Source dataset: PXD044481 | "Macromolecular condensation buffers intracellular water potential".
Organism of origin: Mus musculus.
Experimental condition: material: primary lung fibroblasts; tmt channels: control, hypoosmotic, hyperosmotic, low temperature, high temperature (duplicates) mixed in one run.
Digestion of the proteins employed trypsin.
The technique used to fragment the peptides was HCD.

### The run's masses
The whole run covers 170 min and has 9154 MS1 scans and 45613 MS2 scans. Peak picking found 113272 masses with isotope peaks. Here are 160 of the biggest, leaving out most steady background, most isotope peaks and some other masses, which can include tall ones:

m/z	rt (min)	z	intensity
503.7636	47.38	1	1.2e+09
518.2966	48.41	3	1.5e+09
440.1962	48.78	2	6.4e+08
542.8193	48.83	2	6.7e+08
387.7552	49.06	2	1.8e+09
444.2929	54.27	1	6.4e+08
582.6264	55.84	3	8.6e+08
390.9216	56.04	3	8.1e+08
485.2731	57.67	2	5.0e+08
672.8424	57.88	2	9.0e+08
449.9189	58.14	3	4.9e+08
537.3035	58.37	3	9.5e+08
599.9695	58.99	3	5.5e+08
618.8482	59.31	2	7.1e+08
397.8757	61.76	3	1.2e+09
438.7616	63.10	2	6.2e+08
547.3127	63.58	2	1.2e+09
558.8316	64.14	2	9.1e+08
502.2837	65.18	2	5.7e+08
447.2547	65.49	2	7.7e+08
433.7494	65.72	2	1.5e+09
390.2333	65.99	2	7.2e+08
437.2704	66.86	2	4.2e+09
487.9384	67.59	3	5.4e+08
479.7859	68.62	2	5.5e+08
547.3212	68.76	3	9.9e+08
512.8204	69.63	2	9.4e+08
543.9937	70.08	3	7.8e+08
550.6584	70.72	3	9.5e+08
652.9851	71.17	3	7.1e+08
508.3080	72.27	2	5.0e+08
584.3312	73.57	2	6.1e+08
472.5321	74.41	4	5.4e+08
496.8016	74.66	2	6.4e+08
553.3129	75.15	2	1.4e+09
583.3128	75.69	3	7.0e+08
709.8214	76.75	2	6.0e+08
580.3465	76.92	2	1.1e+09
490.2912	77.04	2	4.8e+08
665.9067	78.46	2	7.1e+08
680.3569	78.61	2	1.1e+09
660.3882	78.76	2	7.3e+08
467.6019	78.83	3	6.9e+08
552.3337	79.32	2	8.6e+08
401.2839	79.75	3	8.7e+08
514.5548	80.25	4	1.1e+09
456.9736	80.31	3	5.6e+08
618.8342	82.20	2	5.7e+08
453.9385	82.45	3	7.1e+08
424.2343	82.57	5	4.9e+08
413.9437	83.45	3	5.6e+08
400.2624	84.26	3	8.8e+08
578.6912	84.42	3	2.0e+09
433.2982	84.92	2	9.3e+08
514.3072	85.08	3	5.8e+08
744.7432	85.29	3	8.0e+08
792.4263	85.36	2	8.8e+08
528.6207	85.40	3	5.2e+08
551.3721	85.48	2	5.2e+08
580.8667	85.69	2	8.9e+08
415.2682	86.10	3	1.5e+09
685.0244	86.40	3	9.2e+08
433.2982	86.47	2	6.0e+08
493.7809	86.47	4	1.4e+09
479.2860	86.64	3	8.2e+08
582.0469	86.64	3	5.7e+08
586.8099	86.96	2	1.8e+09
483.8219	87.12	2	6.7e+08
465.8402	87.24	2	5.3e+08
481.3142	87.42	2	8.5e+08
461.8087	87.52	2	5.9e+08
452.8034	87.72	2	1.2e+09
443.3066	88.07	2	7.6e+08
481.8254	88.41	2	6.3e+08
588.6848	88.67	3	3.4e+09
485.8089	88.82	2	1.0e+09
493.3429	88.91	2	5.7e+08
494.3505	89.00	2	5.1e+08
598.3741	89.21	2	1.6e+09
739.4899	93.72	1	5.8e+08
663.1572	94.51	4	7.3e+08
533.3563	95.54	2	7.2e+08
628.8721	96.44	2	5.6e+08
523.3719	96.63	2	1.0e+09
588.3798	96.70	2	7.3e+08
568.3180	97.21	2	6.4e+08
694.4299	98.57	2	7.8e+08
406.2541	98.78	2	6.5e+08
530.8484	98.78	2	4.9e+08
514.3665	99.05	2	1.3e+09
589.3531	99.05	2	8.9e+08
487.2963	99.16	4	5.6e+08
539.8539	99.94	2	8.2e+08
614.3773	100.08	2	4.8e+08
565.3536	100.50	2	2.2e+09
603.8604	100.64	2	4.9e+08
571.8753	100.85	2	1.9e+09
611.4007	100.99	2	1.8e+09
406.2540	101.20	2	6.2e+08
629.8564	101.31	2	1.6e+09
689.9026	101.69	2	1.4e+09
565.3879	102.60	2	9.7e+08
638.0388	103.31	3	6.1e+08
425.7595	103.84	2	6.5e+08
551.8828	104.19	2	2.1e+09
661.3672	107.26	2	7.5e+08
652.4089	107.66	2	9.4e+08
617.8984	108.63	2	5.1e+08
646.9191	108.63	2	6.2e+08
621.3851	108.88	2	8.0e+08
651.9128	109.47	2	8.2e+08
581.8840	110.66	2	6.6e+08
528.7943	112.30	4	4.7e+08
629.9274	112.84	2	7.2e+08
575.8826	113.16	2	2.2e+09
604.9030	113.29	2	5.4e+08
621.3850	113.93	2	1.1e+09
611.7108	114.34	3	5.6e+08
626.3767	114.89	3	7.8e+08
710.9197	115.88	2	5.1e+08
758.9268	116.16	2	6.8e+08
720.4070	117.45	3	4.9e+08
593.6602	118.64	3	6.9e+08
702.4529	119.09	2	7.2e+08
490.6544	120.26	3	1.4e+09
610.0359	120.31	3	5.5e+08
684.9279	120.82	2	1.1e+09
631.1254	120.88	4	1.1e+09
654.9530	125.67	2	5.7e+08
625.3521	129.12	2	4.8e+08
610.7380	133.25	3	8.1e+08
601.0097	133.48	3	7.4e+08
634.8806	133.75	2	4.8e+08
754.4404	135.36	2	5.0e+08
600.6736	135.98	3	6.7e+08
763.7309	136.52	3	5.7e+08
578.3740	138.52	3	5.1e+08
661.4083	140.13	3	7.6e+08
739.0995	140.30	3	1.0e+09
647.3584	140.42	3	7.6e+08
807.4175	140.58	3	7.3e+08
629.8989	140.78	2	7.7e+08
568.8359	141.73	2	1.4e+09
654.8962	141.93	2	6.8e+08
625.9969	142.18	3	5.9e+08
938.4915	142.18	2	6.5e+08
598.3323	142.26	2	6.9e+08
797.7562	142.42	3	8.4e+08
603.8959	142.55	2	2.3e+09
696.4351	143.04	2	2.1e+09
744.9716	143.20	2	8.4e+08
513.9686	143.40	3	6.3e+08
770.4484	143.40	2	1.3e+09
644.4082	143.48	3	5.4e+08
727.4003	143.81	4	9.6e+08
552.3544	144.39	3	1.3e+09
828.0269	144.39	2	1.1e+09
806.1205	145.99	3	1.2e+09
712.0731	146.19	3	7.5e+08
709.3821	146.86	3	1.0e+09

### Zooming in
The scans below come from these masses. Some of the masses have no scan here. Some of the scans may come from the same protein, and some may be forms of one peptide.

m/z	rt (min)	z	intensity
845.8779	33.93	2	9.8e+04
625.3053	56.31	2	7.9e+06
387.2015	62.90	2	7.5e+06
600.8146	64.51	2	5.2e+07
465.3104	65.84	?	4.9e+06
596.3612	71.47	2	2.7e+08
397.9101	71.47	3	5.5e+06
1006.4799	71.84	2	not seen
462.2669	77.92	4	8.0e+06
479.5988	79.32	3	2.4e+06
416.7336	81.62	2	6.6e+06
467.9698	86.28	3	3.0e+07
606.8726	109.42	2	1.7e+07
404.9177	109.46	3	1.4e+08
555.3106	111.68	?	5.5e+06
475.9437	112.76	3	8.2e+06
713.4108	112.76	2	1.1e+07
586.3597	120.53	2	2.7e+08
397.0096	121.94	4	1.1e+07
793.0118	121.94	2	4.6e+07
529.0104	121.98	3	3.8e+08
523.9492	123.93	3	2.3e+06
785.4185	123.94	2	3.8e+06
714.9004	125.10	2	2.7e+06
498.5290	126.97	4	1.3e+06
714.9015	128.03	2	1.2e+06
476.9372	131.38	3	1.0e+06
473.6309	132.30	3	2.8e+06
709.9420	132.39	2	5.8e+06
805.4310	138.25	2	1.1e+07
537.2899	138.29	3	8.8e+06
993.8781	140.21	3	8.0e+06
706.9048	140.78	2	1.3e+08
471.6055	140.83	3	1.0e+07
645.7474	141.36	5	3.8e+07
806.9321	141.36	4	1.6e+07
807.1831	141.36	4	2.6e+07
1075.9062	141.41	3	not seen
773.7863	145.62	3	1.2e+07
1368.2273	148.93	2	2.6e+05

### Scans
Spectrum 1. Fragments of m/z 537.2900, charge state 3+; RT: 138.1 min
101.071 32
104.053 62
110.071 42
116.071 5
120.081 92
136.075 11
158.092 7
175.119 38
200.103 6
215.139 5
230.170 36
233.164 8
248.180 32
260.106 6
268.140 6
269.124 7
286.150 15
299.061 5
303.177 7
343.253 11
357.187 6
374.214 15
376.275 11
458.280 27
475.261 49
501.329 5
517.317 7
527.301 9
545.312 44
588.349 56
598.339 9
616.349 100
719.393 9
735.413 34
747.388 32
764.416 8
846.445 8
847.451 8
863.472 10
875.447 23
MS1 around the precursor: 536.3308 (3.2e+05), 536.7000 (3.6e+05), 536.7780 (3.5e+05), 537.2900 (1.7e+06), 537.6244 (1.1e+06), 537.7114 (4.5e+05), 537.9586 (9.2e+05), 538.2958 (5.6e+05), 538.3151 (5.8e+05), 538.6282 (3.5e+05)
Fragment assignments: {"y1": 175.119, "y2": 303.177, "y3": 374.214, "y4": 475.261, "y5": 588.349, "y6": 735.413, "y7": 863.472, "b1": 343.253, "b2": 458.280, "b3": 545.312, "b4": 616.349, "b5": 747.388, "b6": 875.447, "y1-NH3": 158.092, "y2-NH3": 286.150, "y3-NH3": 357.187, "y7-NH3": 846.445, "b3-H2O": 527.301, "b4-H2O": 598.339, "a3": 517.317, "a5": 719.393, "a6": 847.451, "internal AQ": 200.103, "internal LT": 215.139, "internal MQ": 260.106, "imm. Q": 101.071, "imm. M": 104.053, "imm. F": 120.081, "cleaved tag": 230.170}
Peptide call: (+229.16)-LDSAMQFLTAQR
How sure: near certain, 99%

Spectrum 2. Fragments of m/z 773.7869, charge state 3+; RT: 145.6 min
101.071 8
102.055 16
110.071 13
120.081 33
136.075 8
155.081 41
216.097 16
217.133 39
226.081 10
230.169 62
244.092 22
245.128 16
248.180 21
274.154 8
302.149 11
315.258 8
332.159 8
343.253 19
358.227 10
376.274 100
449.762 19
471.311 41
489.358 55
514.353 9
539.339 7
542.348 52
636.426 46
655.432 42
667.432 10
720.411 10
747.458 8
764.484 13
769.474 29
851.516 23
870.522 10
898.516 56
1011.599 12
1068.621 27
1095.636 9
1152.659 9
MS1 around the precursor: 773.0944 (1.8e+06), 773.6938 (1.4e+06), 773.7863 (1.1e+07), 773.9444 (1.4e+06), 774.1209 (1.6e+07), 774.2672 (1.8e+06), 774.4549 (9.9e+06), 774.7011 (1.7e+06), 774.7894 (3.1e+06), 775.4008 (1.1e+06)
Fragment assignments: {"y1": 376.274, "y2": 489.358, "y3": 636.426, "y4": 764.484, "y5": 851.516, "y7": 1095.636, "y8": 1152.659, "b1": 343.253, "b2": 471.311, "b3": 542.348, "b4": 655.432, "b5": 769.474, "b6": 898.516, "b7": 1011.599, "b8": 1068.621, "y4-NH3": 747.458, "a1": 315.258, "a3": 514.353, "a6": 870.522, "internal GP": 155.081, "internal SQ": 216.097, "internal PF-CO": 217.133, "internal NE-H2O": 226.081, "internal NE": 244.092, "internal PF": 245.128, "internal GPF": 302.149, "internal PFS": 332.159, "imm. Q": 101.071, "imm. E": 102.055, "imm. F": 120.081, "cleaved tag": 230.169}
Peptide call: (+229.16)-IQAINEIGVGPFSQFIK(+229.16)
How sure: near certain, 99%

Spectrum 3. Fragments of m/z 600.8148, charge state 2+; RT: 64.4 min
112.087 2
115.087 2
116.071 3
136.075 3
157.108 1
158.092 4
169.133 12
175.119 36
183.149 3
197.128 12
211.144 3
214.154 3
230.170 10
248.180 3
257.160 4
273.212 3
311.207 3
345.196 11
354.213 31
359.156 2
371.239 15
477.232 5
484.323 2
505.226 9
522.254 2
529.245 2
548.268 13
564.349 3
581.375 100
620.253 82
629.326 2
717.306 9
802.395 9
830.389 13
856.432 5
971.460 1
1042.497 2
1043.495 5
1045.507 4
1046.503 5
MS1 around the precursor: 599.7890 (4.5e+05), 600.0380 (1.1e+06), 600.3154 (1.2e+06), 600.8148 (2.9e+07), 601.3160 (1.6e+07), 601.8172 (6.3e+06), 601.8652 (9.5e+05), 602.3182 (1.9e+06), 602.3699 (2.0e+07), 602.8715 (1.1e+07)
Fragment assignments: {"y1": 175.119, "y3": 371.239, "y4": 484.323, "y5": 581.375, "y7": 856.432, "b1": 345.196, "b2": 505.226, "b3": 620.253, "b4": 717.306, "b5": 830.389, "y1-H2O": 157.108, "y1-NH3": 158.092, "y2-NH3": 257.160, "y3-NH3": 354.213, "y5-NH3": 564.349, "a2": 477.232, "a5": 802.395, "internal PV-CO": 169.133, "internal PI-CO": 183.149, "internal PV": 197.128, "internal PI": 211.144, "imm. R-NH3": 112.087, "cleaved tag": 230.170}
Peptide call: (+229.16)-DC(+57.02)DPIPVR
How sure: near certain, 99%

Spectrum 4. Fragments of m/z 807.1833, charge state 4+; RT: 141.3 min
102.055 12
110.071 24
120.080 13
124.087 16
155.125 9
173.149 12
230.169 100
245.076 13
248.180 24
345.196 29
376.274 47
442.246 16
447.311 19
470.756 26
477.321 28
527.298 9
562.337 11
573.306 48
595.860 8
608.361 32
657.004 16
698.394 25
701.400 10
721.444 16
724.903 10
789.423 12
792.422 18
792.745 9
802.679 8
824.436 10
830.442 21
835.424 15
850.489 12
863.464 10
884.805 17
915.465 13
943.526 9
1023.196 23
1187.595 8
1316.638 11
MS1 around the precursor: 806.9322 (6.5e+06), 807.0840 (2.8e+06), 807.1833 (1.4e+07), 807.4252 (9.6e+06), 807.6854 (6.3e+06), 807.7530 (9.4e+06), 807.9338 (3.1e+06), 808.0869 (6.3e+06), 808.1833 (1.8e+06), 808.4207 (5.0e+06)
Fragment assignments: {"y1": 376.274, "y2": 477.321, "y3": 608.361, "y4": 721.444, "y5": 850.489, "y9 2+": 698.394, "y11 2+": 824.436, "y17 3+": 884.805, "b1": 345.196, "b3": 573.306, "b6 2+": 595.860, "b8 2+": 724.903, "b9 2+": 789.423, "b11 2+": 915.465, "b16 3+": 835.424, "prec-NH3 4+": 802.679, "imm. E": 102.055, "imm. H": 110.071, "imm. F": 120.080, "cleaved tag": 230.169}
Peptide call: (+229.16)-DIDFLK(+229.16)EEEHDRFLEEIMTK(+229.16) selected as M+1
How sure: near certain, 99%

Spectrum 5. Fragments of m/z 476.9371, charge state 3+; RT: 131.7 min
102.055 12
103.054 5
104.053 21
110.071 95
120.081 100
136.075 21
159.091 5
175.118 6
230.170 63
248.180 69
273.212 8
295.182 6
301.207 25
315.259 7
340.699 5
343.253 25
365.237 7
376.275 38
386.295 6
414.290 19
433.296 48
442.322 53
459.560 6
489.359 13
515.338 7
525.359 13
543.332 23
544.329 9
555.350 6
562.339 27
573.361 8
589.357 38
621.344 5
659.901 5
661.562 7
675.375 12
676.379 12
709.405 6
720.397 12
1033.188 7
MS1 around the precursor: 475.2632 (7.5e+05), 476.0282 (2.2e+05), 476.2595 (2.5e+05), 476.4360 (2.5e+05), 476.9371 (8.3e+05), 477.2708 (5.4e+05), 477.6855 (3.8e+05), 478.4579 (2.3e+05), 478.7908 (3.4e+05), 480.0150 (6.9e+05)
Fragment assignments: {"y1": 376.275, "y2": 433.296, "y3": 562.339, "y4": 709.405, "b1": 343.253, "b2": 442.322, "b3": 589.357, "b4": 720.397, "y3-H2O": 544.329, "b3-CH4SO": 525.359, "a1": 315.259, "imm. E": 102.055, "imm. M": 104.053, "imm. F": 120.081, "cleaved tag": 230.170}
Peptide call: (+229.16)-LVM(+15.99)MFEGK(+229.16)
How sure: very likely, 95%

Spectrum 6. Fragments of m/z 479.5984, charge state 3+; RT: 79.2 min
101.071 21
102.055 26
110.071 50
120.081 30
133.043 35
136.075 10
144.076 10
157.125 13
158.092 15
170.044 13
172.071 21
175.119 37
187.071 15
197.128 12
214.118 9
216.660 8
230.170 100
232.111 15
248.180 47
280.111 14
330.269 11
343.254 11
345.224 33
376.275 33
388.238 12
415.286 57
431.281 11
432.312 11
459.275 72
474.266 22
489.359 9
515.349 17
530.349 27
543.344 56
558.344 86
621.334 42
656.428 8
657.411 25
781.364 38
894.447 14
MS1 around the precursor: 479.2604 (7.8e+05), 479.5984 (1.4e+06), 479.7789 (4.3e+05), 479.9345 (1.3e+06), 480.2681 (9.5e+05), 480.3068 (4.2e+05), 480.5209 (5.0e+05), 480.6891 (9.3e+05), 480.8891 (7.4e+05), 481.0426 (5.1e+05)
Fragment assignments: {"y1": 175.119, "y3": 345.224, "y4": 474.266, "y5": 621.334, "y6": 781.364, "y7": 894.447, "b2": 415.286, "b3": 543.344, "b4": 656.428, "y1-NH3": 158.092, "a1": 330.269, "a3": 515.349, "imm. Q": 101.071, "imm. E": 102.055, "imm. F": 120.081, "imm. C(cam)": 133.043, "cleaved tag": 230.170}
Peptide call: K(+229.16)GQLC(+57.02)FEGLR
How sure: very likely, 95%

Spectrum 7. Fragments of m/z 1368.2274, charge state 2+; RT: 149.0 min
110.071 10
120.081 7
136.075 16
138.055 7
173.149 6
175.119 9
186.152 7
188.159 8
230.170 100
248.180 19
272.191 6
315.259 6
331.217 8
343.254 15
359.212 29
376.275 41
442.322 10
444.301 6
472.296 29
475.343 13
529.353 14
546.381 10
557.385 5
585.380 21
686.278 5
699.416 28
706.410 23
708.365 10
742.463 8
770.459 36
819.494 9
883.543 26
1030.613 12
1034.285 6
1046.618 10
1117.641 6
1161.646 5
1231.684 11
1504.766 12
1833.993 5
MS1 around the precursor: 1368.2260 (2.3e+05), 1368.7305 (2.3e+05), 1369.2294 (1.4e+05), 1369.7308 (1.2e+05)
Fragment assignments: {"y1": 376.275, "y2": 475.343, "y3": 546.381, "y4": 706.410, "y5": 819.494, "y7": 1046.618, "y8": 1161.646, "y11": 1504.766, "b1": 359.212, "b2": 472.296, "b3": 585.380, "b4": 699.416, "b5": 770.459, "b6": 883.543, "b7": 1030.613, "b8": 1117.641, "b9": 1231.684, "y3-NH3": 529.353, "a1": 331.217, "a2": 444.301, "a3": 557.385, "a5": 742.463, "internal PMDDNL": 686.278, "imm. F": 120.081, "cleaved tag": 230.170}
Peptide call: (+229.16)-ELLNALFSNPMDDNLIC(+57.02)AVK(+229.16)
How sure: near certain, 99%

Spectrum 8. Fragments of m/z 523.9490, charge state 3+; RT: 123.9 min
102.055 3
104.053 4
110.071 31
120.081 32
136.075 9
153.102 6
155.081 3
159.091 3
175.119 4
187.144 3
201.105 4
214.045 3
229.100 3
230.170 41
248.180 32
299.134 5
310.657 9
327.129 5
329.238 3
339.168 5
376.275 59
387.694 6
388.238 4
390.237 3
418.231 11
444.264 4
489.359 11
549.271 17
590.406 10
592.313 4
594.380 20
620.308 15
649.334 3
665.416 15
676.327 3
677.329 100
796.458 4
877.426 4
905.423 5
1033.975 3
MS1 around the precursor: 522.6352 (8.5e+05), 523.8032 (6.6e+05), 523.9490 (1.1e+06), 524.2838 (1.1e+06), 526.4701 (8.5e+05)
Fragment assignments: {"y1": 376.275, "y3": 594.380, "y4": 665.416, "y5": 796.458, "b2": 418.231, "b3": 549.271, "b4": 620.308, "b5": 677.329, "b7": 905.423, "a2": 390.237, "a4": 592.313, "a5": 649.334, "a7": 877.426, "internal GP": 155.081, "internal PM-CO": 201.105, "internal PM": 229.100, "imm. M": 104.053, "imm. F": 120.081, "cleaved tag": 230.170}
Peptide call: (+229.16)-GMMAGPMAAFK(+229.16)
How sure: near certain, 99%

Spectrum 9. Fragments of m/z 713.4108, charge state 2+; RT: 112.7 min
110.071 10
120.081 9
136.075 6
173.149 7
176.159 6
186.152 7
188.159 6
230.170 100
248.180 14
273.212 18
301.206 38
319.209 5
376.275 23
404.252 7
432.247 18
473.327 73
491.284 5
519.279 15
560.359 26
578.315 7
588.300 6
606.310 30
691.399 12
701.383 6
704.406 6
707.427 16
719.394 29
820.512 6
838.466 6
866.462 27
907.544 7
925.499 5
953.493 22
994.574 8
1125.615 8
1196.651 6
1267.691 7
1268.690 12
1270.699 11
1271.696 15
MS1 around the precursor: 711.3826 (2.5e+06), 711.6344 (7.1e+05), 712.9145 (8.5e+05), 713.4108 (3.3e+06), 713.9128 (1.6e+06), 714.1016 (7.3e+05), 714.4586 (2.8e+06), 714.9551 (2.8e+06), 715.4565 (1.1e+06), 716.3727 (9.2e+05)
Fragment assignments: {"y1": 376.275, "y2": 473.327, "y3": 560.359, "y4": 707.427, "y5": 820.512, "y6": 907.544, "y7": 994.574, "y8": 1125.615, "b1": 301.206, "b2": 432.247, "b3": 519.279, "b4": 606.310, "b5": 719.394, "b6": 866.462, "b7": 953.493, "b4-H2O": 588.300, "b5-H2O": 701.383, "a1": 273.212, "a2": 404.252, "a3": 491.284, "a4": 578.315, "a5": 691.399, "a6": 838.466, "a7": 925.499, "prec-H2O 2+": 704.406, "imm. F": 120.081, "cleaved tag": 230.170}
Peptide call: (+229.16)-AMSSLFSPK(+229.16)
How sure: near certain, 99%

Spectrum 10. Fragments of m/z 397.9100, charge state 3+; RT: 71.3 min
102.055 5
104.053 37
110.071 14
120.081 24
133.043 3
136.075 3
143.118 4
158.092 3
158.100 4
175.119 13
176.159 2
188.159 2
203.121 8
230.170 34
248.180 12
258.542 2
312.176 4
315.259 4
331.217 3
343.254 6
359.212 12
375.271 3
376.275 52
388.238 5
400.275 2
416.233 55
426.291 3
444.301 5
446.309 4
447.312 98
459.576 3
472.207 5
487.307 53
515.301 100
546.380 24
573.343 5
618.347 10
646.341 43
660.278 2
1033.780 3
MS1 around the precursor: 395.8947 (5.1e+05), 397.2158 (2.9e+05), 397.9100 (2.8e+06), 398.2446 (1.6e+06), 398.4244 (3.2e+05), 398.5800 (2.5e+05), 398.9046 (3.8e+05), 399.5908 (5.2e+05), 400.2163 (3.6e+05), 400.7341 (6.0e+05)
Fragment assignments: {"y1": 376.275, "y2": 447.312, "y3": 546.380, "b1": 359.212, "b2": 416.233, "b3": 515.301, "b4": 646.341, "a1": 331.217, "a2": 388.238, "a3": 487.307, "a4": 618.347, "imm. E": 102.055, "imm. M": 104.053, "cleaved tag": 230.170}
Peptide call: (+229.16)-EGVMVAK(+229.16)
How sure: near certain, 99%

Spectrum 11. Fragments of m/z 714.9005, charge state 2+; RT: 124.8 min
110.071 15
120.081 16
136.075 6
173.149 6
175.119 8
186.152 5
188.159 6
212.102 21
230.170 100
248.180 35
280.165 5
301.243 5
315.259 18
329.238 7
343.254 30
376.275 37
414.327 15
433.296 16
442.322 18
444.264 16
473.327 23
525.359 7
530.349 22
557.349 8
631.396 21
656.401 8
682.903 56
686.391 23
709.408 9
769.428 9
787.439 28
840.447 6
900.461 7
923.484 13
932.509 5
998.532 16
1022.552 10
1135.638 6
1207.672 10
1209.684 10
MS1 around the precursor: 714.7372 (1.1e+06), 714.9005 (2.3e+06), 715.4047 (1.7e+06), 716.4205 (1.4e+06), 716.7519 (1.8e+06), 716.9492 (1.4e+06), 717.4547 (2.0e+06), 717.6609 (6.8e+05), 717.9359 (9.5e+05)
The same neutral mass as scan 5, at another charge, but 7 min earlier. Shared peaks include scan 5's b1, b2, y1, y2 and y4.
Fragment assignments: {"y1": 376.275, "y2": 433.296, "y4": 709.408, "y5": 840.447, "b1": 343.254, "b2": 442.322, "y6-CH4SO": 923.484, "y7-CH4SO": 1022.552, "b3-CH4SO": 525.359, "b4-CH4SO": 656.401, "b6-CH4SO": 932.509, "a1": 315.259, "a2": 414.327, "prec-CH4SO 2+": 682.903, "imm. F": 120.081, "cleaved tag": 230.170}
Peptide call: (+229.16)-LVM(+15.99)MFEGK(+229.16)
How sure: very likely, 95%

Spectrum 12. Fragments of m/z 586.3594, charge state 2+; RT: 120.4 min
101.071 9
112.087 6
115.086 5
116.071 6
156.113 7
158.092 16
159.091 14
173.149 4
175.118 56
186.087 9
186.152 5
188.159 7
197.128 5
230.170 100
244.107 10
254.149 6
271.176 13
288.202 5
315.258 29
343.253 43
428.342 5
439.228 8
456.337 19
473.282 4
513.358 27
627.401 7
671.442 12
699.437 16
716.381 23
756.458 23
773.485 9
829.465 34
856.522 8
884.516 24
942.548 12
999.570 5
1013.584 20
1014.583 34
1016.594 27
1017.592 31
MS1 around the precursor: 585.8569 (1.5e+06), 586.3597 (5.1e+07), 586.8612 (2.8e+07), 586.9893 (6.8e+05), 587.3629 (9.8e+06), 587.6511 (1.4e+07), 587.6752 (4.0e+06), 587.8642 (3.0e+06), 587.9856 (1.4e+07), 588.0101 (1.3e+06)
Fragment assignments: {"y1": 175.118, "y2": 288.202, "y4": 473.282, "y6": 716.381, "y7": 829.465, "b1": 343.253, "b2": 456.337, "b3": 513.358, "b4": 699.437, "b5": 756.458, "b6": 884.516, "y1-NH3": 158.092, "y2-NH3": 271.176, "a1": 315.258, "a2": 428.342, "a4": 671.442, "a6": 856.522, "internal GQ": 186.087, "internal GW": 244.107, "imm. Q": 101.071, "imm. R-NH3": 112.087, "imm. W": 159.091, "cleaved tag": 230.170}
Peptide call: (+229.16)-LIGWGQIR
How sure: near certain, 99%

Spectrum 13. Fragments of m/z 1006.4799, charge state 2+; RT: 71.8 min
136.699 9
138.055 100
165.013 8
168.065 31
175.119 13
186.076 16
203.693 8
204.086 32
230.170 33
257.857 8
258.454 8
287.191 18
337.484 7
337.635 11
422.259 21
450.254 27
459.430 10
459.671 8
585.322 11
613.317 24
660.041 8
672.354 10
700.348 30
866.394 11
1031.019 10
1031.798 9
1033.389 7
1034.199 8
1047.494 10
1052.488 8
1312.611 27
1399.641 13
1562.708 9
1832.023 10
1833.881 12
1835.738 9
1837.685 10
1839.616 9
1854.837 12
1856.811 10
Fragment assignments: {"y1": 175.119, "y10": 866.394, "y12": 1052.488, "y14": 1312.611, "y15": 1399.641, "y16": 1562.708, "b1": 287.191, "b2": 450.254, "b3": 613.317, "b4": 700.348, "b7": 1047.494, "a2": 422.259, "a3": 585.322, "a4": 672.354, "cleaved tag": 230.170}
Peptide call: (+229.16)-GYYSPYSVSGSGSTAGSR
How sure: very likely, 90%

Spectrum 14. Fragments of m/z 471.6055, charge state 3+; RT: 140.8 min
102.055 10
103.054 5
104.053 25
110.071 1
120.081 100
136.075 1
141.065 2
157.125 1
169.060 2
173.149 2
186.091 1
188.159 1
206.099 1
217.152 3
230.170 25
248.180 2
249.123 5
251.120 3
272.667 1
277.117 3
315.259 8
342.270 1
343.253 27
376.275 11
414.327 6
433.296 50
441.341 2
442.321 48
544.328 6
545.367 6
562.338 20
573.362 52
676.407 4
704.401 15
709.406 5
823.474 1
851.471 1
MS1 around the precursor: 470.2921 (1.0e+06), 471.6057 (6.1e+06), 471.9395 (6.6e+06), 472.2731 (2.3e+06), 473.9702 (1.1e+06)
Relative to scan 11, the neutral mass is about 15.99 Da lighter. The peaks in common include that scan's b1, b2, y1, y2 and y4.
Fragment assignments: {"y1": 376.275, "y2": 433.296, "y2 2+": 217.152, "y3": 562.338, "y4": 709.406, "b1": 343.253, "b2": 442.321, "b3": 573.362, "b4": 704.401, "b5": 851.471, "y3-H2O": 544.328, "y3-H2O 2+": 272.667, "a1": 315.259, "a2": 414.327, "a3": 545.367, "a4": 676.407, "a5": 823.474, "internal FE-CO": 249.123, "internal FE": 277.117, "imm. E": 102.055, "imm. M": 104.053, "imm. F": 120.081, "cleaved tag": 230.170}
Peptide call: (+229.16)-LVMMFEGK(+229.16)
How sure: near certain, 99%

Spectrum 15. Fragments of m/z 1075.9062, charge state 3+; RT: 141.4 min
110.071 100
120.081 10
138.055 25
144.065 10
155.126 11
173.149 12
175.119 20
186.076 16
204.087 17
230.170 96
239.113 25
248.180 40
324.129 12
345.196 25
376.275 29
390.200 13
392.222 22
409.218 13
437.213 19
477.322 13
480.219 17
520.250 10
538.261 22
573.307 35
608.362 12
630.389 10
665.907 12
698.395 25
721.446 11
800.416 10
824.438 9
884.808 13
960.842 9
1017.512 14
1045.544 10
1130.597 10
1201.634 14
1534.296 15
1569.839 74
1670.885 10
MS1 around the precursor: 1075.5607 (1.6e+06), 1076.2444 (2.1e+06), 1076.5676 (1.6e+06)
Fragment assignments: {"y1": 376.275, "y2": 477.322, "y3": 608.362, "y4": 721.446, "y9 2+": 698.395, "y11 2+": 824.438, "y17 3+": 884.808, "y19 3+": 960.842, "b1": 345.196, "b3": 573.307, "internal FLE": 390.200, "imm. H": 110.071, "imm. F": 120.081, "cleaved tag": 230.170}
Peptide call: (+229.16)-DIDFLK(+229.16)EEEHDRFLEEIMTK(+229.16) selected as M+1
How sure: very likely, 90%

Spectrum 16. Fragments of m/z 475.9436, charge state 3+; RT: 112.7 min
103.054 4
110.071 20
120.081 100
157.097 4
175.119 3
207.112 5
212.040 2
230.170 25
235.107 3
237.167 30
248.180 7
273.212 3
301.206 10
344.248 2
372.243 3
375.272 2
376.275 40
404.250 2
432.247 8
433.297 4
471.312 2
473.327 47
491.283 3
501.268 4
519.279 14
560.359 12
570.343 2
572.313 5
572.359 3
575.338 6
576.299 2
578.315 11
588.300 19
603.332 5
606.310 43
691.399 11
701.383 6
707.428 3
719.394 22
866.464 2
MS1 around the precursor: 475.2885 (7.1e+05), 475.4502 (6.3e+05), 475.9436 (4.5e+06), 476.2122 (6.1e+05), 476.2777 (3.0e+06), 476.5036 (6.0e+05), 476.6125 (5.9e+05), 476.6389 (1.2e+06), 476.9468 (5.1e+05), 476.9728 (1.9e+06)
Same neutral mass as scan 9, at another charge and at about the same time. Shared peaks include scan 9's b3, b4, b5, b6, y1, y2, y3 and y4.
Fragment assignments: {"y1": 376.275, "y2": 473.327, "y2 2+": 237.167, "y3": 560.359, "y4": 707.428, "b1": 301.206, "b2": 432.247, "b3": 519.279, "b4": 606.310, "b5": 719.394, "b6": 866.464, "b3-H2O": 501.268, "b4-H2O": 588.300, "b5-H2O": 701.383, "a1": 273.212, "a2": 404.250, "a3": 491.283, "a4": 578.315, "a5": 691.399, "internal FS-CO": 207.112, "internal FS": 235.107, "imm. F": 120.081, "cleaved tag": 230.170}
Peptide call: (+229.16)-AMSSLFSPK(+229.16)
How sure: near certain, 99%

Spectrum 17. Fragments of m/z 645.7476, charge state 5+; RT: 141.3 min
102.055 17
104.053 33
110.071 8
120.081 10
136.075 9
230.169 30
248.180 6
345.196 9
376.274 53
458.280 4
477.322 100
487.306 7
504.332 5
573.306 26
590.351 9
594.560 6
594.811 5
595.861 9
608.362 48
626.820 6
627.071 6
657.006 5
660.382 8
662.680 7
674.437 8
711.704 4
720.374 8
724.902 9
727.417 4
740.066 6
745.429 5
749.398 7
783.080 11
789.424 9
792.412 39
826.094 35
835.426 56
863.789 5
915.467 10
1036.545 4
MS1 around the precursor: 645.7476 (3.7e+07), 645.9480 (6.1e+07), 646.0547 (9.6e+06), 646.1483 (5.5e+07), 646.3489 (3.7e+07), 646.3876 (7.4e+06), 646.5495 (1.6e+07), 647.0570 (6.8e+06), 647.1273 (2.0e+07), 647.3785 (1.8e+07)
Fragment assignments: {"y1": 376.274, "y2": 477.322, "y3": 608.362, "b1": 345.196, "b2": 458.280, "b3": 573.306, "b4": 720.374, "b6 2+": 595.861, "b7 2+": 660.382, "b8 2+": 724.902, "b9 2+": 789.424, "b11 2+": 915.467, "b12 3+": 662.680, "b13 3+": 711.704, "b14 3+": 749.398, "b15 3+": 792.412, "b16 3+": 835.426, "y3-H2O": 590.351, "internal K(+229.16)E": 487.306, "imm. E": 102.055, "imm. M": 104.053, "imm. H": 110.071, "imm. F": 120.081, "cleaved tag": 230.169}
Peptide call: (+229.16)-DIDFLK(+229.16)EEEHDRFLEEIMTK(+229.16)
How sure: near certain, 99%

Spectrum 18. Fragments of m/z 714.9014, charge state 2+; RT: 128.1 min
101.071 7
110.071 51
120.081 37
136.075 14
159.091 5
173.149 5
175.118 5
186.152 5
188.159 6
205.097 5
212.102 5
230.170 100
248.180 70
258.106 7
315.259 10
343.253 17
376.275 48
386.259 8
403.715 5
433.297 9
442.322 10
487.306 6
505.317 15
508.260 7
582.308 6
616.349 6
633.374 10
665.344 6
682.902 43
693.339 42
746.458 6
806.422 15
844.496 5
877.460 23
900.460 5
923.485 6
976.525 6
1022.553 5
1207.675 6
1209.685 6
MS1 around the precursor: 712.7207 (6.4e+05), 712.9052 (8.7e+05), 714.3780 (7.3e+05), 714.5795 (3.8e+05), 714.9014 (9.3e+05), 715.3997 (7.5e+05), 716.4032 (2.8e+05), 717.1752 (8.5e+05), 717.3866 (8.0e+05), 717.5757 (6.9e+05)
The same neutral mass as scan 5, in a different charge state, but 4 min earlier. Recurring here: scan 5's b1, b2, y1 and y2.
Fragment assignments: {"y1": 376.275, "y2": 433.297, "b1": 343.253, "b2": 442.322, "y6-CH4SO": 923.485, "y7-CH4SO": 1022.553, "a1": 315.259, "prec-CH4SO 2+": 682.902, "imm. F": 120.081, "cleaved tag": 230.170}
Peptide call: (+229.16)-LVM(+15.99)MFEGK(+229.16)
How sure: toss-up, 60%
Other possibilities: (+229.16)-LVMM(+15.99)FEGK(+229.16), long shot, 35%

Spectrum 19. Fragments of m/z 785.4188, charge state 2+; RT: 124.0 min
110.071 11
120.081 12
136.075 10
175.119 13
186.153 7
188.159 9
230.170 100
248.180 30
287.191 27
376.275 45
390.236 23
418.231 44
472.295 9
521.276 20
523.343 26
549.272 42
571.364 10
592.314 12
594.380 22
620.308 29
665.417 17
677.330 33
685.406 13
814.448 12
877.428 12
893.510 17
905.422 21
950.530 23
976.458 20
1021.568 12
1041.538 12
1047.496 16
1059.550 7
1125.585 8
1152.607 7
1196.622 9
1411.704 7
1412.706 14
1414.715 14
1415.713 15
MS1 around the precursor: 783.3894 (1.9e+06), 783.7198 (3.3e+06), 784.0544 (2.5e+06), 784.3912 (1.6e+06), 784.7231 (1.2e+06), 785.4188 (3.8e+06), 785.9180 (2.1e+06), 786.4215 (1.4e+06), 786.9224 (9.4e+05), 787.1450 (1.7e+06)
Same neutral mass as scan 8, at another charge and at about the same time. Recurring here: that scan's b2, b3, b4, b5, b7, y1, y3 and y4.
Fragment assignments: {"y1": 376.275, "y2": 523.343, "y3": 594.380, "y4": 665.417, "y6": 893.510, "y7": 950.530, "y8": 1021.568, "y9": 1152.607, "b1": 287.191, "b2": 418.231, "b3": 549.272, "b4": 620.308, "b5": 677.330, "b7": 905.422, "b8": 976.458, "b9": 1047.496, "a2": 390.236, "a3": 521.276, "a4": 592.314, "a7": 877.428, "imm. F": 120.081, "cleaved tag": 230.170}
Peptide call: (+229.16)-GMMAGPMAAFK(+229.16)
How sure: near certain, 99%

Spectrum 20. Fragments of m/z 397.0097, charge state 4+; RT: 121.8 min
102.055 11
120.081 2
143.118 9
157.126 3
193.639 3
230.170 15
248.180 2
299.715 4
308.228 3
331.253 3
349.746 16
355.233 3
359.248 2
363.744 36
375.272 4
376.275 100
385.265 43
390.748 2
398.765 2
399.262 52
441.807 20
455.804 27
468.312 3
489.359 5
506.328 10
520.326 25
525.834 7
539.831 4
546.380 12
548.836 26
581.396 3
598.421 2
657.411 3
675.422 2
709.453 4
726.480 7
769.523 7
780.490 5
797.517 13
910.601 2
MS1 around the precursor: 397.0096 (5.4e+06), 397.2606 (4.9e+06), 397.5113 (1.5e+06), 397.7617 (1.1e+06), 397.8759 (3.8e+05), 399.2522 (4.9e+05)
Fragment assignments: {"y1": 376.275, "y2": 489.359, "y3": 546.380, "y4": 675.422, "b1 2+": 193.639, "b3": 598.421, "b3 2+": 299.715, "b4": 726.480, "b4 2+": 363.744, "b5": 797.517, "b5 2+": 399.262, "b6": 910.601, "b6 2+": 455.804, "b7 2+": 520.326, "b8 2+": 548.836, "y1-NH3": 359.248, "y4-H2O": 657.411, "b2-NH3": 468.312, "b3-NH3": 581.396, "b4-NH3": 709.453, "b4-NH3 2+": 355.233, "b5-NH3": 780.490, "b5-NH3 2+": 390.748, "b8-H2O 2+": 539.831, "a5": 769.523, "imm. E": 102.055, "cleaved tag": 230.170}
Peptide call: (+229.16)-RVLQALEGLK(+229.16)
How sure: near certain, 99%

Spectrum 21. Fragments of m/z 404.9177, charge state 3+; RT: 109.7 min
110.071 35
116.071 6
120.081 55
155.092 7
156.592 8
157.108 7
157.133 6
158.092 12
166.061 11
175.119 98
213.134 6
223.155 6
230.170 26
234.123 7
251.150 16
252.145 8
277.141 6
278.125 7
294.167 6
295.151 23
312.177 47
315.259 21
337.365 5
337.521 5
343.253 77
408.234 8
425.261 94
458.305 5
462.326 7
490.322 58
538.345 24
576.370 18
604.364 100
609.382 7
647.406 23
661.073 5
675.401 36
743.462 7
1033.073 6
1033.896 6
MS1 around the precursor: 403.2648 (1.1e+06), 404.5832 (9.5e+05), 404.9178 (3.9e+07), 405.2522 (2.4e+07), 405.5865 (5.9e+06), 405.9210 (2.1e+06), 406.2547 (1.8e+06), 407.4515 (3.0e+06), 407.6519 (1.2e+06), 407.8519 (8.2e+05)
Fragment assignments: {"y1": 175.119, "y2": 312.177, "y2 2+": 156.592, "y3": 425.261, "y3 2+": 213.134, "y4": 538.345, "y5": 609.382, "b1": 343.253, "b2": 490.322, "b3": 604.364, "b4": 675.401, "y1-H2O": 157.108, "y1-NH3": 158.092, "y2-H2O": 294.167, "y2-NH3": 295.151, "y3-NH3": 408.234, "a1": 315.259, "a2": 462.326, "a3": 576.370, "a4": 647.406, "internal IH-CO": 223.155, "internal IH": 251.150, "imm. H": 110.071, "imm. F": 120.081, "cleaved tag": 230.170}
Peptide call: (+229.16)-LFNAIIHR
How sure: near certain, 99%

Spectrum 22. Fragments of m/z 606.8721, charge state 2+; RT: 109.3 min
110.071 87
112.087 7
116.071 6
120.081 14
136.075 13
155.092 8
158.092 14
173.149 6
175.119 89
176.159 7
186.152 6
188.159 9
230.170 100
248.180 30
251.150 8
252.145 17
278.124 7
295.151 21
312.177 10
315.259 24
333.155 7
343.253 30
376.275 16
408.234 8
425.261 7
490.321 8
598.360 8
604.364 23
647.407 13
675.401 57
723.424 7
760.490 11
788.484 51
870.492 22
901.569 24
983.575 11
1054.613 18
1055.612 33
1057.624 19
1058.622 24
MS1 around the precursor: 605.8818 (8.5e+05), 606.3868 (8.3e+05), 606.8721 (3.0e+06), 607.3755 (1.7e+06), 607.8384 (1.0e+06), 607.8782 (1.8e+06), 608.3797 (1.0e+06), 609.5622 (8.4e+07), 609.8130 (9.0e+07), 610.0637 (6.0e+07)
The same neutral mass as scan 21, in a different charge state and at about the same time. The peaks in common include scan 21's b1, b2, b3, b4, y1, y2 and y3.
Fragment assignments: {"y1": 175.119, "y2": 312.177, "y3": 425.261, "y6": 723.424, "y7": 870.492, "b1": 343.253, "b2": 490.321, "b3": 604.364, "b4": 675.401, "b5": 788.484, "b6": 901.569, "y1-NH3": 158.092, "y2-NH3": 295.151, "y3-NH3": 408.234, "a1": 315.259, "a4": 647.407, "a5": 760.490, "prec-NH3 2+": 598.360, "internal IH": 251.150, "internal FNA": 333.155, "imm. H": 110.071, "imm. R-NH3": 112.087, "imm. F": 120.081, "cleaved tag": 230.170}
Peptide call: (+229.16)-LFNAIIHR
How sure: near certain, 99%

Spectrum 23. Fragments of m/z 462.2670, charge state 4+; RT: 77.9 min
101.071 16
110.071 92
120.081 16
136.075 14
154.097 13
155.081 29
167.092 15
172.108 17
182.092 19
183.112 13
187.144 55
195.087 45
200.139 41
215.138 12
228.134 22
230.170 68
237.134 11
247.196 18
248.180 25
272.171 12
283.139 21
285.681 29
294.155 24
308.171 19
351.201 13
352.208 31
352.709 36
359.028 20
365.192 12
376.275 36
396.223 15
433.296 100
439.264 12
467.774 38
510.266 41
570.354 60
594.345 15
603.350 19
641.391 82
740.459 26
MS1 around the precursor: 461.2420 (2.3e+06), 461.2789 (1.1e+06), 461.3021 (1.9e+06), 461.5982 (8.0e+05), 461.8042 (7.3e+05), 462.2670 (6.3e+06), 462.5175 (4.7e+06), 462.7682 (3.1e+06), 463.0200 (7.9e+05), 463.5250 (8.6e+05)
Fragment assignments: {"y1": 376.275, "y2": 433.296, "y3": 570.354, "y3 2+": 285.681, "y4": 641.391, "y5": 740.459, "y6 2+": 439.264, "y7 2+": 467.774, "y10 2+": 603.350, "y10-H2O 2+": 594.345, "b2-H2O": 182.092, "b3-H2O": 283.139, "b4-H2O": 396.223, "b5-H2O": 510.266, "a1": 101.071, "a2": 172.108, "internal GH-CO": 167.092, "internal TI-CO": 187.144, "internal GH": 195.087, "internal IN-CO": 200.139, "internal TI": 215.138, "internal IN": 228.134, "internal HV": 237.134, "internal GHV": 294.155, "internal IGH": 308.171, "internal GHVA": 365.192, "imm. H": 110.071, "cleaved tag": 230.170}
Peptide call: QATINIGTIGHVAHGK(+229.16)
How sure: near certain, 99%

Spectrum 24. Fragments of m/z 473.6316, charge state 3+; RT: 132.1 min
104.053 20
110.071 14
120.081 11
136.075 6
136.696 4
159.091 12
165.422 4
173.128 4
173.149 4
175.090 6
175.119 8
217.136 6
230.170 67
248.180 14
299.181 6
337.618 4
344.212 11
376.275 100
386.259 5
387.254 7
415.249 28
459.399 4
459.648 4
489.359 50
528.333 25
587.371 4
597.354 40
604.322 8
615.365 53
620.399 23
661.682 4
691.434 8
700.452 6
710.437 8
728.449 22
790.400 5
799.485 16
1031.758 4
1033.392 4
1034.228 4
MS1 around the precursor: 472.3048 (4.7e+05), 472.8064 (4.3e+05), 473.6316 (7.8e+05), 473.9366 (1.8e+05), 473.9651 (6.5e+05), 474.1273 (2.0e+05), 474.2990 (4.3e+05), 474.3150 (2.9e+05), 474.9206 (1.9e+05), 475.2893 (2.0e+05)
Fragment assignments: {"y1": 376.275, "y2": 489.359, "y3": 620.399, "y4": 691.434, "b1": 344.212, "b2": 415.249, "b3": 528.333, "b4": 615.365, "b5": 728.449, "b6": 799.485, "b4-H2O": 597.354, "b5-H2O": 710.437, "a2": 387.254, "a4": 587.371, "a5": 700.452, "imm. M": 104.053, "cleaved tag": 230.170}
Peptide call: (+229.16)-NALSLAMLK(+229.16)
How sure: near certain, 99%

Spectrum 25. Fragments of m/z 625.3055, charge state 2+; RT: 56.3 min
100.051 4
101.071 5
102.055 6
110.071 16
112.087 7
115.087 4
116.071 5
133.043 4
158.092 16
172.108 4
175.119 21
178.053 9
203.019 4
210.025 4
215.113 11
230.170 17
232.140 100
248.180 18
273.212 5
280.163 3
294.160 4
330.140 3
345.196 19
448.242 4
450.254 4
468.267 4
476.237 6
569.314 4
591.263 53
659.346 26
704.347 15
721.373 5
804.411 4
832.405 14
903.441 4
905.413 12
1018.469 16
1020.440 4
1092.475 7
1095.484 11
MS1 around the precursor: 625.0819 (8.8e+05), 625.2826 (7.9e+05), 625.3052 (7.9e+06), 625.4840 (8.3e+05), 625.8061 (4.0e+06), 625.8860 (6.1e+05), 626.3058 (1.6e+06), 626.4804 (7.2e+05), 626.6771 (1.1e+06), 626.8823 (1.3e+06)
Fragment assignments: {"y1": 175.119, "y2": 232.140, "y6": 659.346, "y8": 905.413, "b1": 345.196, "b2": 476.237, "b3": 591.263, "b4": 704.347, "b5": 832.405, "b6": 903.441, "b7": 1018.469, "y1-NH3": 158.092, "y2-NH3": 215.113, "y3-NH3": 330.140, "a2": 448.242, "a5": 804.411, "imm. Q": 101.071, "imm. R-NH3": 112.087, "cleaved tag": 230.170}
Peptide call: (+229.16)-DMDLQADGR
How sure: near certain, 99%

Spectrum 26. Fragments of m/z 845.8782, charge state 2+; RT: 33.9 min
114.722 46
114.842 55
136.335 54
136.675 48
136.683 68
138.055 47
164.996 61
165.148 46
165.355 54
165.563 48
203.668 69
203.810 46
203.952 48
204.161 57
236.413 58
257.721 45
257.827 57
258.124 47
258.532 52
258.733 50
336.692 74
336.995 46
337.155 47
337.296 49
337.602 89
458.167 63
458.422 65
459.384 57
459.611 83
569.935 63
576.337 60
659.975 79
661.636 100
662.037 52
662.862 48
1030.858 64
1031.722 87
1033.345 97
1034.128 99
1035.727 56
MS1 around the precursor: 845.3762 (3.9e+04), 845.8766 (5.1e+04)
Fragment assignments: none made
Peptide call: no peptide assigned

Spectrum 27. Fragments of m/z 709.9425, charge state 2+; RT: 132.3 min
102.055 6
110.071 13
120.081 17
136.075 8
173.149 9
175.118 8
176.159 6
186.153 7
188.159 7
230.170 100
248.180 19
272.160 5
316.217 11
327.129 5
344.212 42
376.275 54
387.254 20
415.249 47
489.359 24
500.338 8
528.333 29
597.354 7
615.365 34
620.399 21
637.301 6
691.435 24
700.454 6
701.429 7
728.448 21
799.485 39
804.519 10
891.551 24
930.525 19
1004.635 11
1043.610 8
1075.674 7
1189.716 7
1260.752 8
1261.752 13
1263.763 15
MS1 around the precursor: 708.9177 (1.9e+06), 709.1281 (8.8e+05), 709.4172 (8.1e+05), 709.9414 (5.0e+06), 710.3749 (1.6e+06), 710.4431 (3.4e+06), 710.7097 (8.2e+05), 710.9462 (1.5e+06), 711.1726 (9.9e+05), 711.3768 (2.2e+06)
Same neutral mass as scan 24, in a different charge state and at about the same time. Recurring here: that scan's b3, b4, b5, b6, y1, y2, y3 and y4.
Fragment assignments: {"y1": 376.275, "y2": 489.359, "y3": 620.399, "y4": 691.435, "y5": 804.519, "y6": 891.551, "y7": 1004.635, "y8": 1075.674, "b1": 344.212, "b2": 415.249, "b3": 528.333, "b4": 615.365, "b5": 728.448, "b6": 799.485, "b7": 930.525, "b8": 1043.610, "b4-H2O": 597.354, "a1": 316.217, "a2": 387.254, "a3": 500.338, "a5": 700.454, "prec-NH3 2+": 701.429, "internal ALS": 272.160, "cleaved tag": 230.170}
Peptide call: (+229.16)-NALSLAMLK(+229.16)
How sure: near certain, 99%

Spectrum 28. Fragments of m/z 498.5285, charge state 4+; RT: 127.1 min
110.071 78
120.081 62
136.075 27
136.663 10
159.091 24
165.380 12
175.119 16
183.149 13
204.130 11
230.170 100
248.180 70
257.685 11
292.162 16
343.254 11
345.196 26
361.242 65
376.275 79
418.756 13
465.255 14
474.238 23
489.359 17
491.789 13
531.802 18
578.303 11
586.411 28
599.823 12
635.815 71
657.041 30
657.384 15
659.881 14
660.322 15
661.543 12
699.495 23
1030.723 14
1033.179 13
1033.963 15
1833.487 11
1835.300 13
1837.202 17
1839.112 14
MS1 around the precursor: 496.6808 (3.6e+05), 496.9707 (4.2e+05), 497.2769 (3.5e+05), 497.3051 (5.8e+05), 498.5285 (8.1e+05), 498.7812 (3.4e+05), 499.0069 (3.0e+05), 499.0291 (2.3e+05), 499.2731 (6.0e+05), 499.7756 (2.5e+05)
Fragment assignments: {"y1": 376.275, "y2": 489.359, "y3": 586.411, "y4": 699.495, "y5 2+": 418.756, "y7 2+": 531.802, "b1": 345.196, "b2": 474.238, "b3": 660.322, "b5 2+": 465.255, "b7 2+": 578.303, "y9-H2O 2+": 657.384, "imm. W": 159.091, "cleaved tag": 230.170}
Peptide call: (+229.16)-DEWLRPEDLPIK(+229.16), carrying a sodium ion in place of a proton (+21.982 Da) at an undetermined site
How sure: very likely, 90%

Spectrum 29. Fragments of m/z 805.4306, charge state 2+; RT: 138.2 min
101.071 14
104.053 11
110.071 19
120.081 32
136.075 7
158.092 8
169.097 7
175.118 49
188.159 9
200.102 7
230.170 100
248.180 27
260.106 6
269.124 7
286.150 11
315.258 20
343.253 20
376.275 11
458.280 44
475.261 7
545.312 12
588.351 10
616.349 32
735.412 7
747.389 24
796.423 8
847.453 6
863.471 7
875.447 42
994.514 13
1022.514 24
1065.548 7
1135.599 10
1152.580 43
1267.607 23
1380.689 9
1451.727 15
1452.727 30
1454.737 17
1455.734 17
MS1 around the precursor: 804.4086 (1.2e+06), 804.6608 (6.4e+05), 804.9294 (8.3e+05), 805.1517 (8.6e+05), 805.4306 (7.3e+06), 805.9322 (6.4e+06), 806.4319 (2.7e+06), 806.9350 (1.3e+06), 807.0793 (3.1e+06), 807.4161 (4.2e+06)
Same neutral mass as scan 1, in a different charge state and at about the same time. Shared peaks include that scan's b4, b5, b6, y1, y4, y5, y6 and y7.
Fragment assignments: {"y1": 175.118, "y4": 475.261, "y5": 588.351, "y6": 735.412, "y7": 863.471, "y8": 994.514, "y9": 1065.548, "y10": 1152.580, "y11": 1267.607, "b1": 343.253, "b2": 458.280, "b3": 545.312, "b4": 616.349, "b5": 747.389, "b6": 875.447, "b7": 1022.514, "b8": 1135.599, "y1-NH3": 158.092, "y2-NH3": 286.150, "a1": 315.258, "a6": 847.453, "prec-H2O 2+": 796.423, "internal AQ": 200.102, "internal MQ": 260.106, "imm. Q": 101.071, "imm. M": 104.053, "imm. F": 120.081, "cleaved tag": 230.170}
Peptide call: (+229.16)-LDSAMQFLTAQR
How sure: near certain, 99%

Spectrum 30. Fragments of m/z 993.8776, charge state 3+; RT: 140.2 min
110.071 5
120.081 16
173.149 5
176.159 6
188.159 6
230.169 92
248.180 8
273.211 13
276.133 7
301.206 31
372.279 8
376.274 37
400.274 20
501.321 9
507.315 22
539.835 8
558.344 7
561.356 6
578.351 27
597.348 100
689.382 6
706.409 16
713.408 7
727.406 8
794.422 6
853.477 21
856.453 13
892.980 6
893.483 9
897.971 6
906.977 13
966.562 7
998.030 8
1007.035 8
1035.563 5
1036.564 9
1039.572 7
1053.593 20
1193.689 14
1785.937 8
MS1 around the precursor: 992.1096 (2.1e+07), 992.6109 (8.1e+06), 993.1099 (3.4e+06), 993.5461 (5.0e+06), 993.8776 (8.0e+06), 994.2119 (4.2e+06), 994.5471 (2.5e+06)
Fragment assignments: {"y1": 376.274, "y2": 507.315, "y3": 578.351, "y4": 706.409, "y5": 853.477, "y6": 966.562, "y7": 1053.593, "y14": 1785.937, "y20 3+": 893.483, "b1": 301.206, "b2": 400.274, "b3": 501.321, "b4": 558.344, "b6 2+": 539.835, "b7": 1193.689, "b7 2+": 597.348, "b9 2+": 727.406, "b12 2+": 856.453, "b13 2+": 906.977, "b15 2+": 1007.035, "y4-NH3": 689.382, "y7-NH3": 1036.564, "b13-H2O 2+": 897.971, "b15-H2O 2+": 998.030, "a1": 273.211, "a2": 372.279, "internal FQ": 276.133, "imm. F": 120.081, "cleaved tag": 230.169}
Peptide call: (+229.16)-AVTGYK(+229.16)DPYSGNTISLFQAMK(+229.16) selected as M+1
How sure: near certain, 99%

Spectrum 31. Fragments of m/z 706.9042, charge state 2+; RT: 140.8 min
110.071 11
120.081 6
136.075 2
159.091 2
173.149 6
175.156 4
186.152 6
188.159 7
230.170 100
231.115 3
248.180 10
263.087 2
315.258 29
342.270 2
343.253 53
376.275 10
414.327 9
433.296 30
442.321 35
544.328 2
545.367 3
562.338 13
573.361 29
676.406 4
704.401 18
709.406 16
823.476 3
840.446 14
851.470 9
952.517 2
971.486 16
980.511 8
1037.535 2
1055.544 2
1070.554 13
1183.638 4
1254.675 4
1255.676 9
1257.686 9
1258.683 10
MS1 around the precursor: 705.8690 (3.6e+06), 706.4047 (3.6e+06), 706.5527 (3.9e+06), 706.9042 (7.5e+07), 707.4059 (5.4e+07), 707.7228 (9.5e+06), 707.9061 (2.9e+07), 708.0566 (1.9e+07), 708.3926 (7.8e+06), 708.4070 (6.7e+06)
Same neutral mass as scan 14, at another charge and at about the same time. Recurring here: scan 14's b2, b3, b4, b5, y1, y2, y3 and y4.
Fragment assignments: {"y1": 376.275, "y2": 433.296, "y3": 562.338, "y4": 709.406, "y5": 840.446, "y6": 971.486, "y7": 1070.554, "b1": 343.253, "b2": 442.321, "b3": 573.361, "b4": 704.401, "b5": 851.470, "b6": 980.511, "b7": 1037.535, "y3-H2O": 544.328, "a1": 315.258, "a2": 414.327, "a3": 545.367, "a4": 676.406, "a5": 823.476, "a6": 952.517, "internal VM": 231.115, "internal MM": 263.087, "imm. F": 120.081, "cleaved tag": 230.170}
Peptide call: (+229.16)-LVMMFEGK(+229.16)
How sure: near certain, 99%

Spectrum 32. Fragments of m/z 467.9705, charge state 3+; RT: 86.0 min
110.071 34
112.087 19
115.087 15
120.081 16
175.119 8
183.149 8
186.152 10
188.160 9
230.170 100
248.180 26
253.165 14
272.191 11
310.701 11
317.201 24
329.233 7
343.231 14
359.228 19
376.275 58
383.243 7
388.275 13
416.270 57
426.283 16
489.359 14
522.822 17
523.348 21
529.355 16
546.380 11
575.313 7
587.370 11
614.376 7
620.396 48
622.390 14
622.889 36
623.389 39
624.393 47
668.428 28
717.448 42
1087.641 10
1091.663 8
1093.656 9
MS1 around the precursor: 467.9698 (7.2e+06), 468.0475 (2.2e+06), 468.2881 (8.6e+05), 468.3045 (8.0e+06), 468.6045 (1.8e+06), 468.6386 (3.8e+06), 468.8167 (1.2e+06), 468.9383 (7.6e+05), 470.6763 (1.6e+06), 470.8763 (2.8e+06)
Fragment assignments: {"y1": 376.275, "y2": 523.348, "y3": 620.396, "y3 2+": 310.701, "y4": 717.448, "y4 2+": 359.228, "b1": 317.201, "b2": 416.270, "b3": 529.355, "b4 2+": 343.231, "b4-NH3": 668.428, "b5-NH3 2+": 383.243, "a2": 388.275, "imm. R-NH3": 112.087, "imm. F": 120.081, "cleaved tag": 230.170}
Peptide call: (+229.16)-SVIRPPFK(+229.16)
How sure: near certain, 99%

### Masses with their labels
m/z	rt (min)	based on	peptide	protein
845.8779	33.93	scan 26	unknown	-
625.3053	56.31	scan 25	(+229.16)-DMDLQADGR	Thbd
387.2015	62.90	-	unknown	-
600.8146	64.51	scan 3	(+229.16)-DC(+57.02)DPIPVR	Thbd
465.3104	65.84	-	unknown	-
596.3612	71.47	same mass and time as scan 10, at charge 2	(+229.16)-EGVMVAK(+229.16)	Plec (or a close relative)
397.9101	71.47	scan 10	(+229.16)-EGVMVAK(+229.16)	Plec (or a close relative)
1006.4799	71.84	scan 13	(+229.16)-GYYSPYSVSGSGSTAGSR	Plec
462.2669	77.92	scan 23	QATINIGTIGHVAHGK(+229.16)	Eif2s3x (or a close relative)
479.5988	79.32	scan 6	K(+229.16)GQLC(+57.02)FEGLR	Plec
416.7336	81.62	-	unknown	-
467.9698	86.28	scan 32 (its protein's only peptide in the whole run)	(+229.16)-SVIRPPFK(+229.16)	Dctn5 (rests on one peptide)
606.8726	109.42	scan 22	(+229.16)-LFNAIIHR	Plec
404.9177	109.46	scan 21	(+229.16)-LFNAIIHR	Plec
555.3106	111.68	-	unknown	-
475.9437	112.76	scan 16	(+229.16)-AMSSLFSPK(+229.16)	Sars1
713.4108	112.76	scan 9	(+229.16)-AMSSLFSPK(+229.16)	Sars1
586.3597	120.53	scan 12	(+229.16)-LIGWGQIR	Eif2s3x (or a close relative)
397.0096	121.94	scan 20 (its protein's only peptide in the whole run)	(+229.16)-RVLQALEGLK(+229.16)	Rps19 (rests on one peptide)
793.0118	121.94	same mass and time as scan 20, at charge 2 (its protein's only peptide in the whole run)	(+229.16)-RVLQALEGLK(+229.16)	Rps19 (rests on one peptide)
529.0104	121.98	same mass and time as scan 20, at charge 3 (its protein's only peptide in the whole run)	(+229.16)-RVLQALEGLK(+229.16)	Rps19 (rests on one peptide)
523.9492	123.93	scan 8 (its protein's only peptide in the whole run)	(+229.16)-GMMAGPMAAFK(+229.16)	Glyr1 (rests on one peptide)
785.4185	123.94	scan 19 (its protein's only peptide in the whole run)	(+229.16)-GMMAGPMAAFK(+229.16)	Glyr1 (rests on one peptide)
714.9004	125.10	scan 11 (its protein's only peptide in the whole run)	(+229.16)-LVM(+15.99)MFEGK(+229.16)	Aif1l (rests on one peptide)
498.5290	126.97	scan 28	(+229.16)-DEWLRPEDLPIK(+229.16) and a sodium ion in place of a proton (+21.982 Da), position not fixed by the fragments	Sars1
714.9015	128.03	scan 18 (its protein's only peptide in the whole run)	(+229.16)-LVM(+15.99)MFEGK(+229.16) (site uncertain)	Aif1l (rests on one peptide)
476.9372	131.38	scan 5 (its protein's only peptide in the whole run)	(+229.16)-LVM(+15.99)MFEGK(+229.16)	Aif1l (rests on one peptide)
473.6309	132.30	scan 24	(+229.16)-NALSLAMLK(+229.16)	Echdc3
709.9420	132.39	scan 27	(+229.16)-NALSLAMLK(+229.16)	Echdc3
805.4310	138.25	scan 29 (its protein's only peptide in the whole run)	(+229.16)-LDSAMQFLTAQR	Ppox (rests on one peptide)
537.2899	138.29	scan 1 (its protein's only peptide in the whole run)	(+229.16)-LDSAMQFLTAQR	Ppox (rests on one peptide)
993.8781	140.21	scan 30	(+229.16)-AVTGYK(+229.16)DPYSGNTISLFQAMK(+229.16) selected as M+1	Plec
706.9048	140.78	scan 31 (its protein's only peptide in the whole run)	(+229.16)-LVMMFEGK(+229.16)	Aif1l (rests on one peptide)
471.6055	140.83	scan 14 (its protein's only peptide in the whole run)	(+229.16)-LVMMFEGK(+229.16)	Aif1l (rests on one peptide)
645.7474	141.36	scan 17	(+229.16)-DIDFLK(+229.16)EEEHDRFLEEIMTK(+229.16)	Impdh2
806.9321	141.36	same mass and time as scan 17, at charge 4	(+229.16)-DIDFLK(+229.16)EEEHDRFLEEIMTK(+229.16)	Impdh2
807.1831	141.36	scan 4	(+229.16)-DIDFLK(+229.16)EEEHDRFLEEIMTK(+229.16) selected as M+1	Impdh2
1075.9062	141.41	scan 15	(+229.16)-DIDFLK(+229.16)EEEHDRFLEEIMTK(+229.16) selected as M+1	Impdh2
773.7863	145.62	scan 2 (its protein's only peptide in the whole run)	(+229.16)-IQAINEIGVGPFSQFIK(+229.16)	Fndc3b (rests on one peptide)
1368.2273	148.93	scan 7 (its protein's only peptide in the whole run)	(+229.16)-ELLNALFSNPMDDNLIC(+57.02)AVK(+229.16)	Paip1 (rests on one peptide)

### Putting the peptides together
- Scans 3 and 25: 2 peptides of Thrombomodulin (Thbd, P15306). These scans cover residues 269-277 and 478-485 of its 577 residues.
- Scans 6, 10, 13, 21, 22 and 30: 5 peptides of Plectin (Plec, Q9QXS1). These scans cover residues 22-28, 340-347, 3113-3122, 3576-3596 and 4617-4634 of its 4691 residues. 1 of the peptides could also come from a close relative.
- Scans 9, 16 and 28: 2 peptides of Serine--tRNA ligase, cytoplasmic (Sars1, Q8C483). These scans cover residues 282-293 and 434-442 of its 536 residues.
- Scans 12 and 23: 2 peptides of Eukaryotic translation initiation factor 2 subunit 3, X-linked (Eif2s3x, Q9Z0N1). These scans cover residues 39-54 and 453-460 of its 472 residues. Each could also come from a close relative.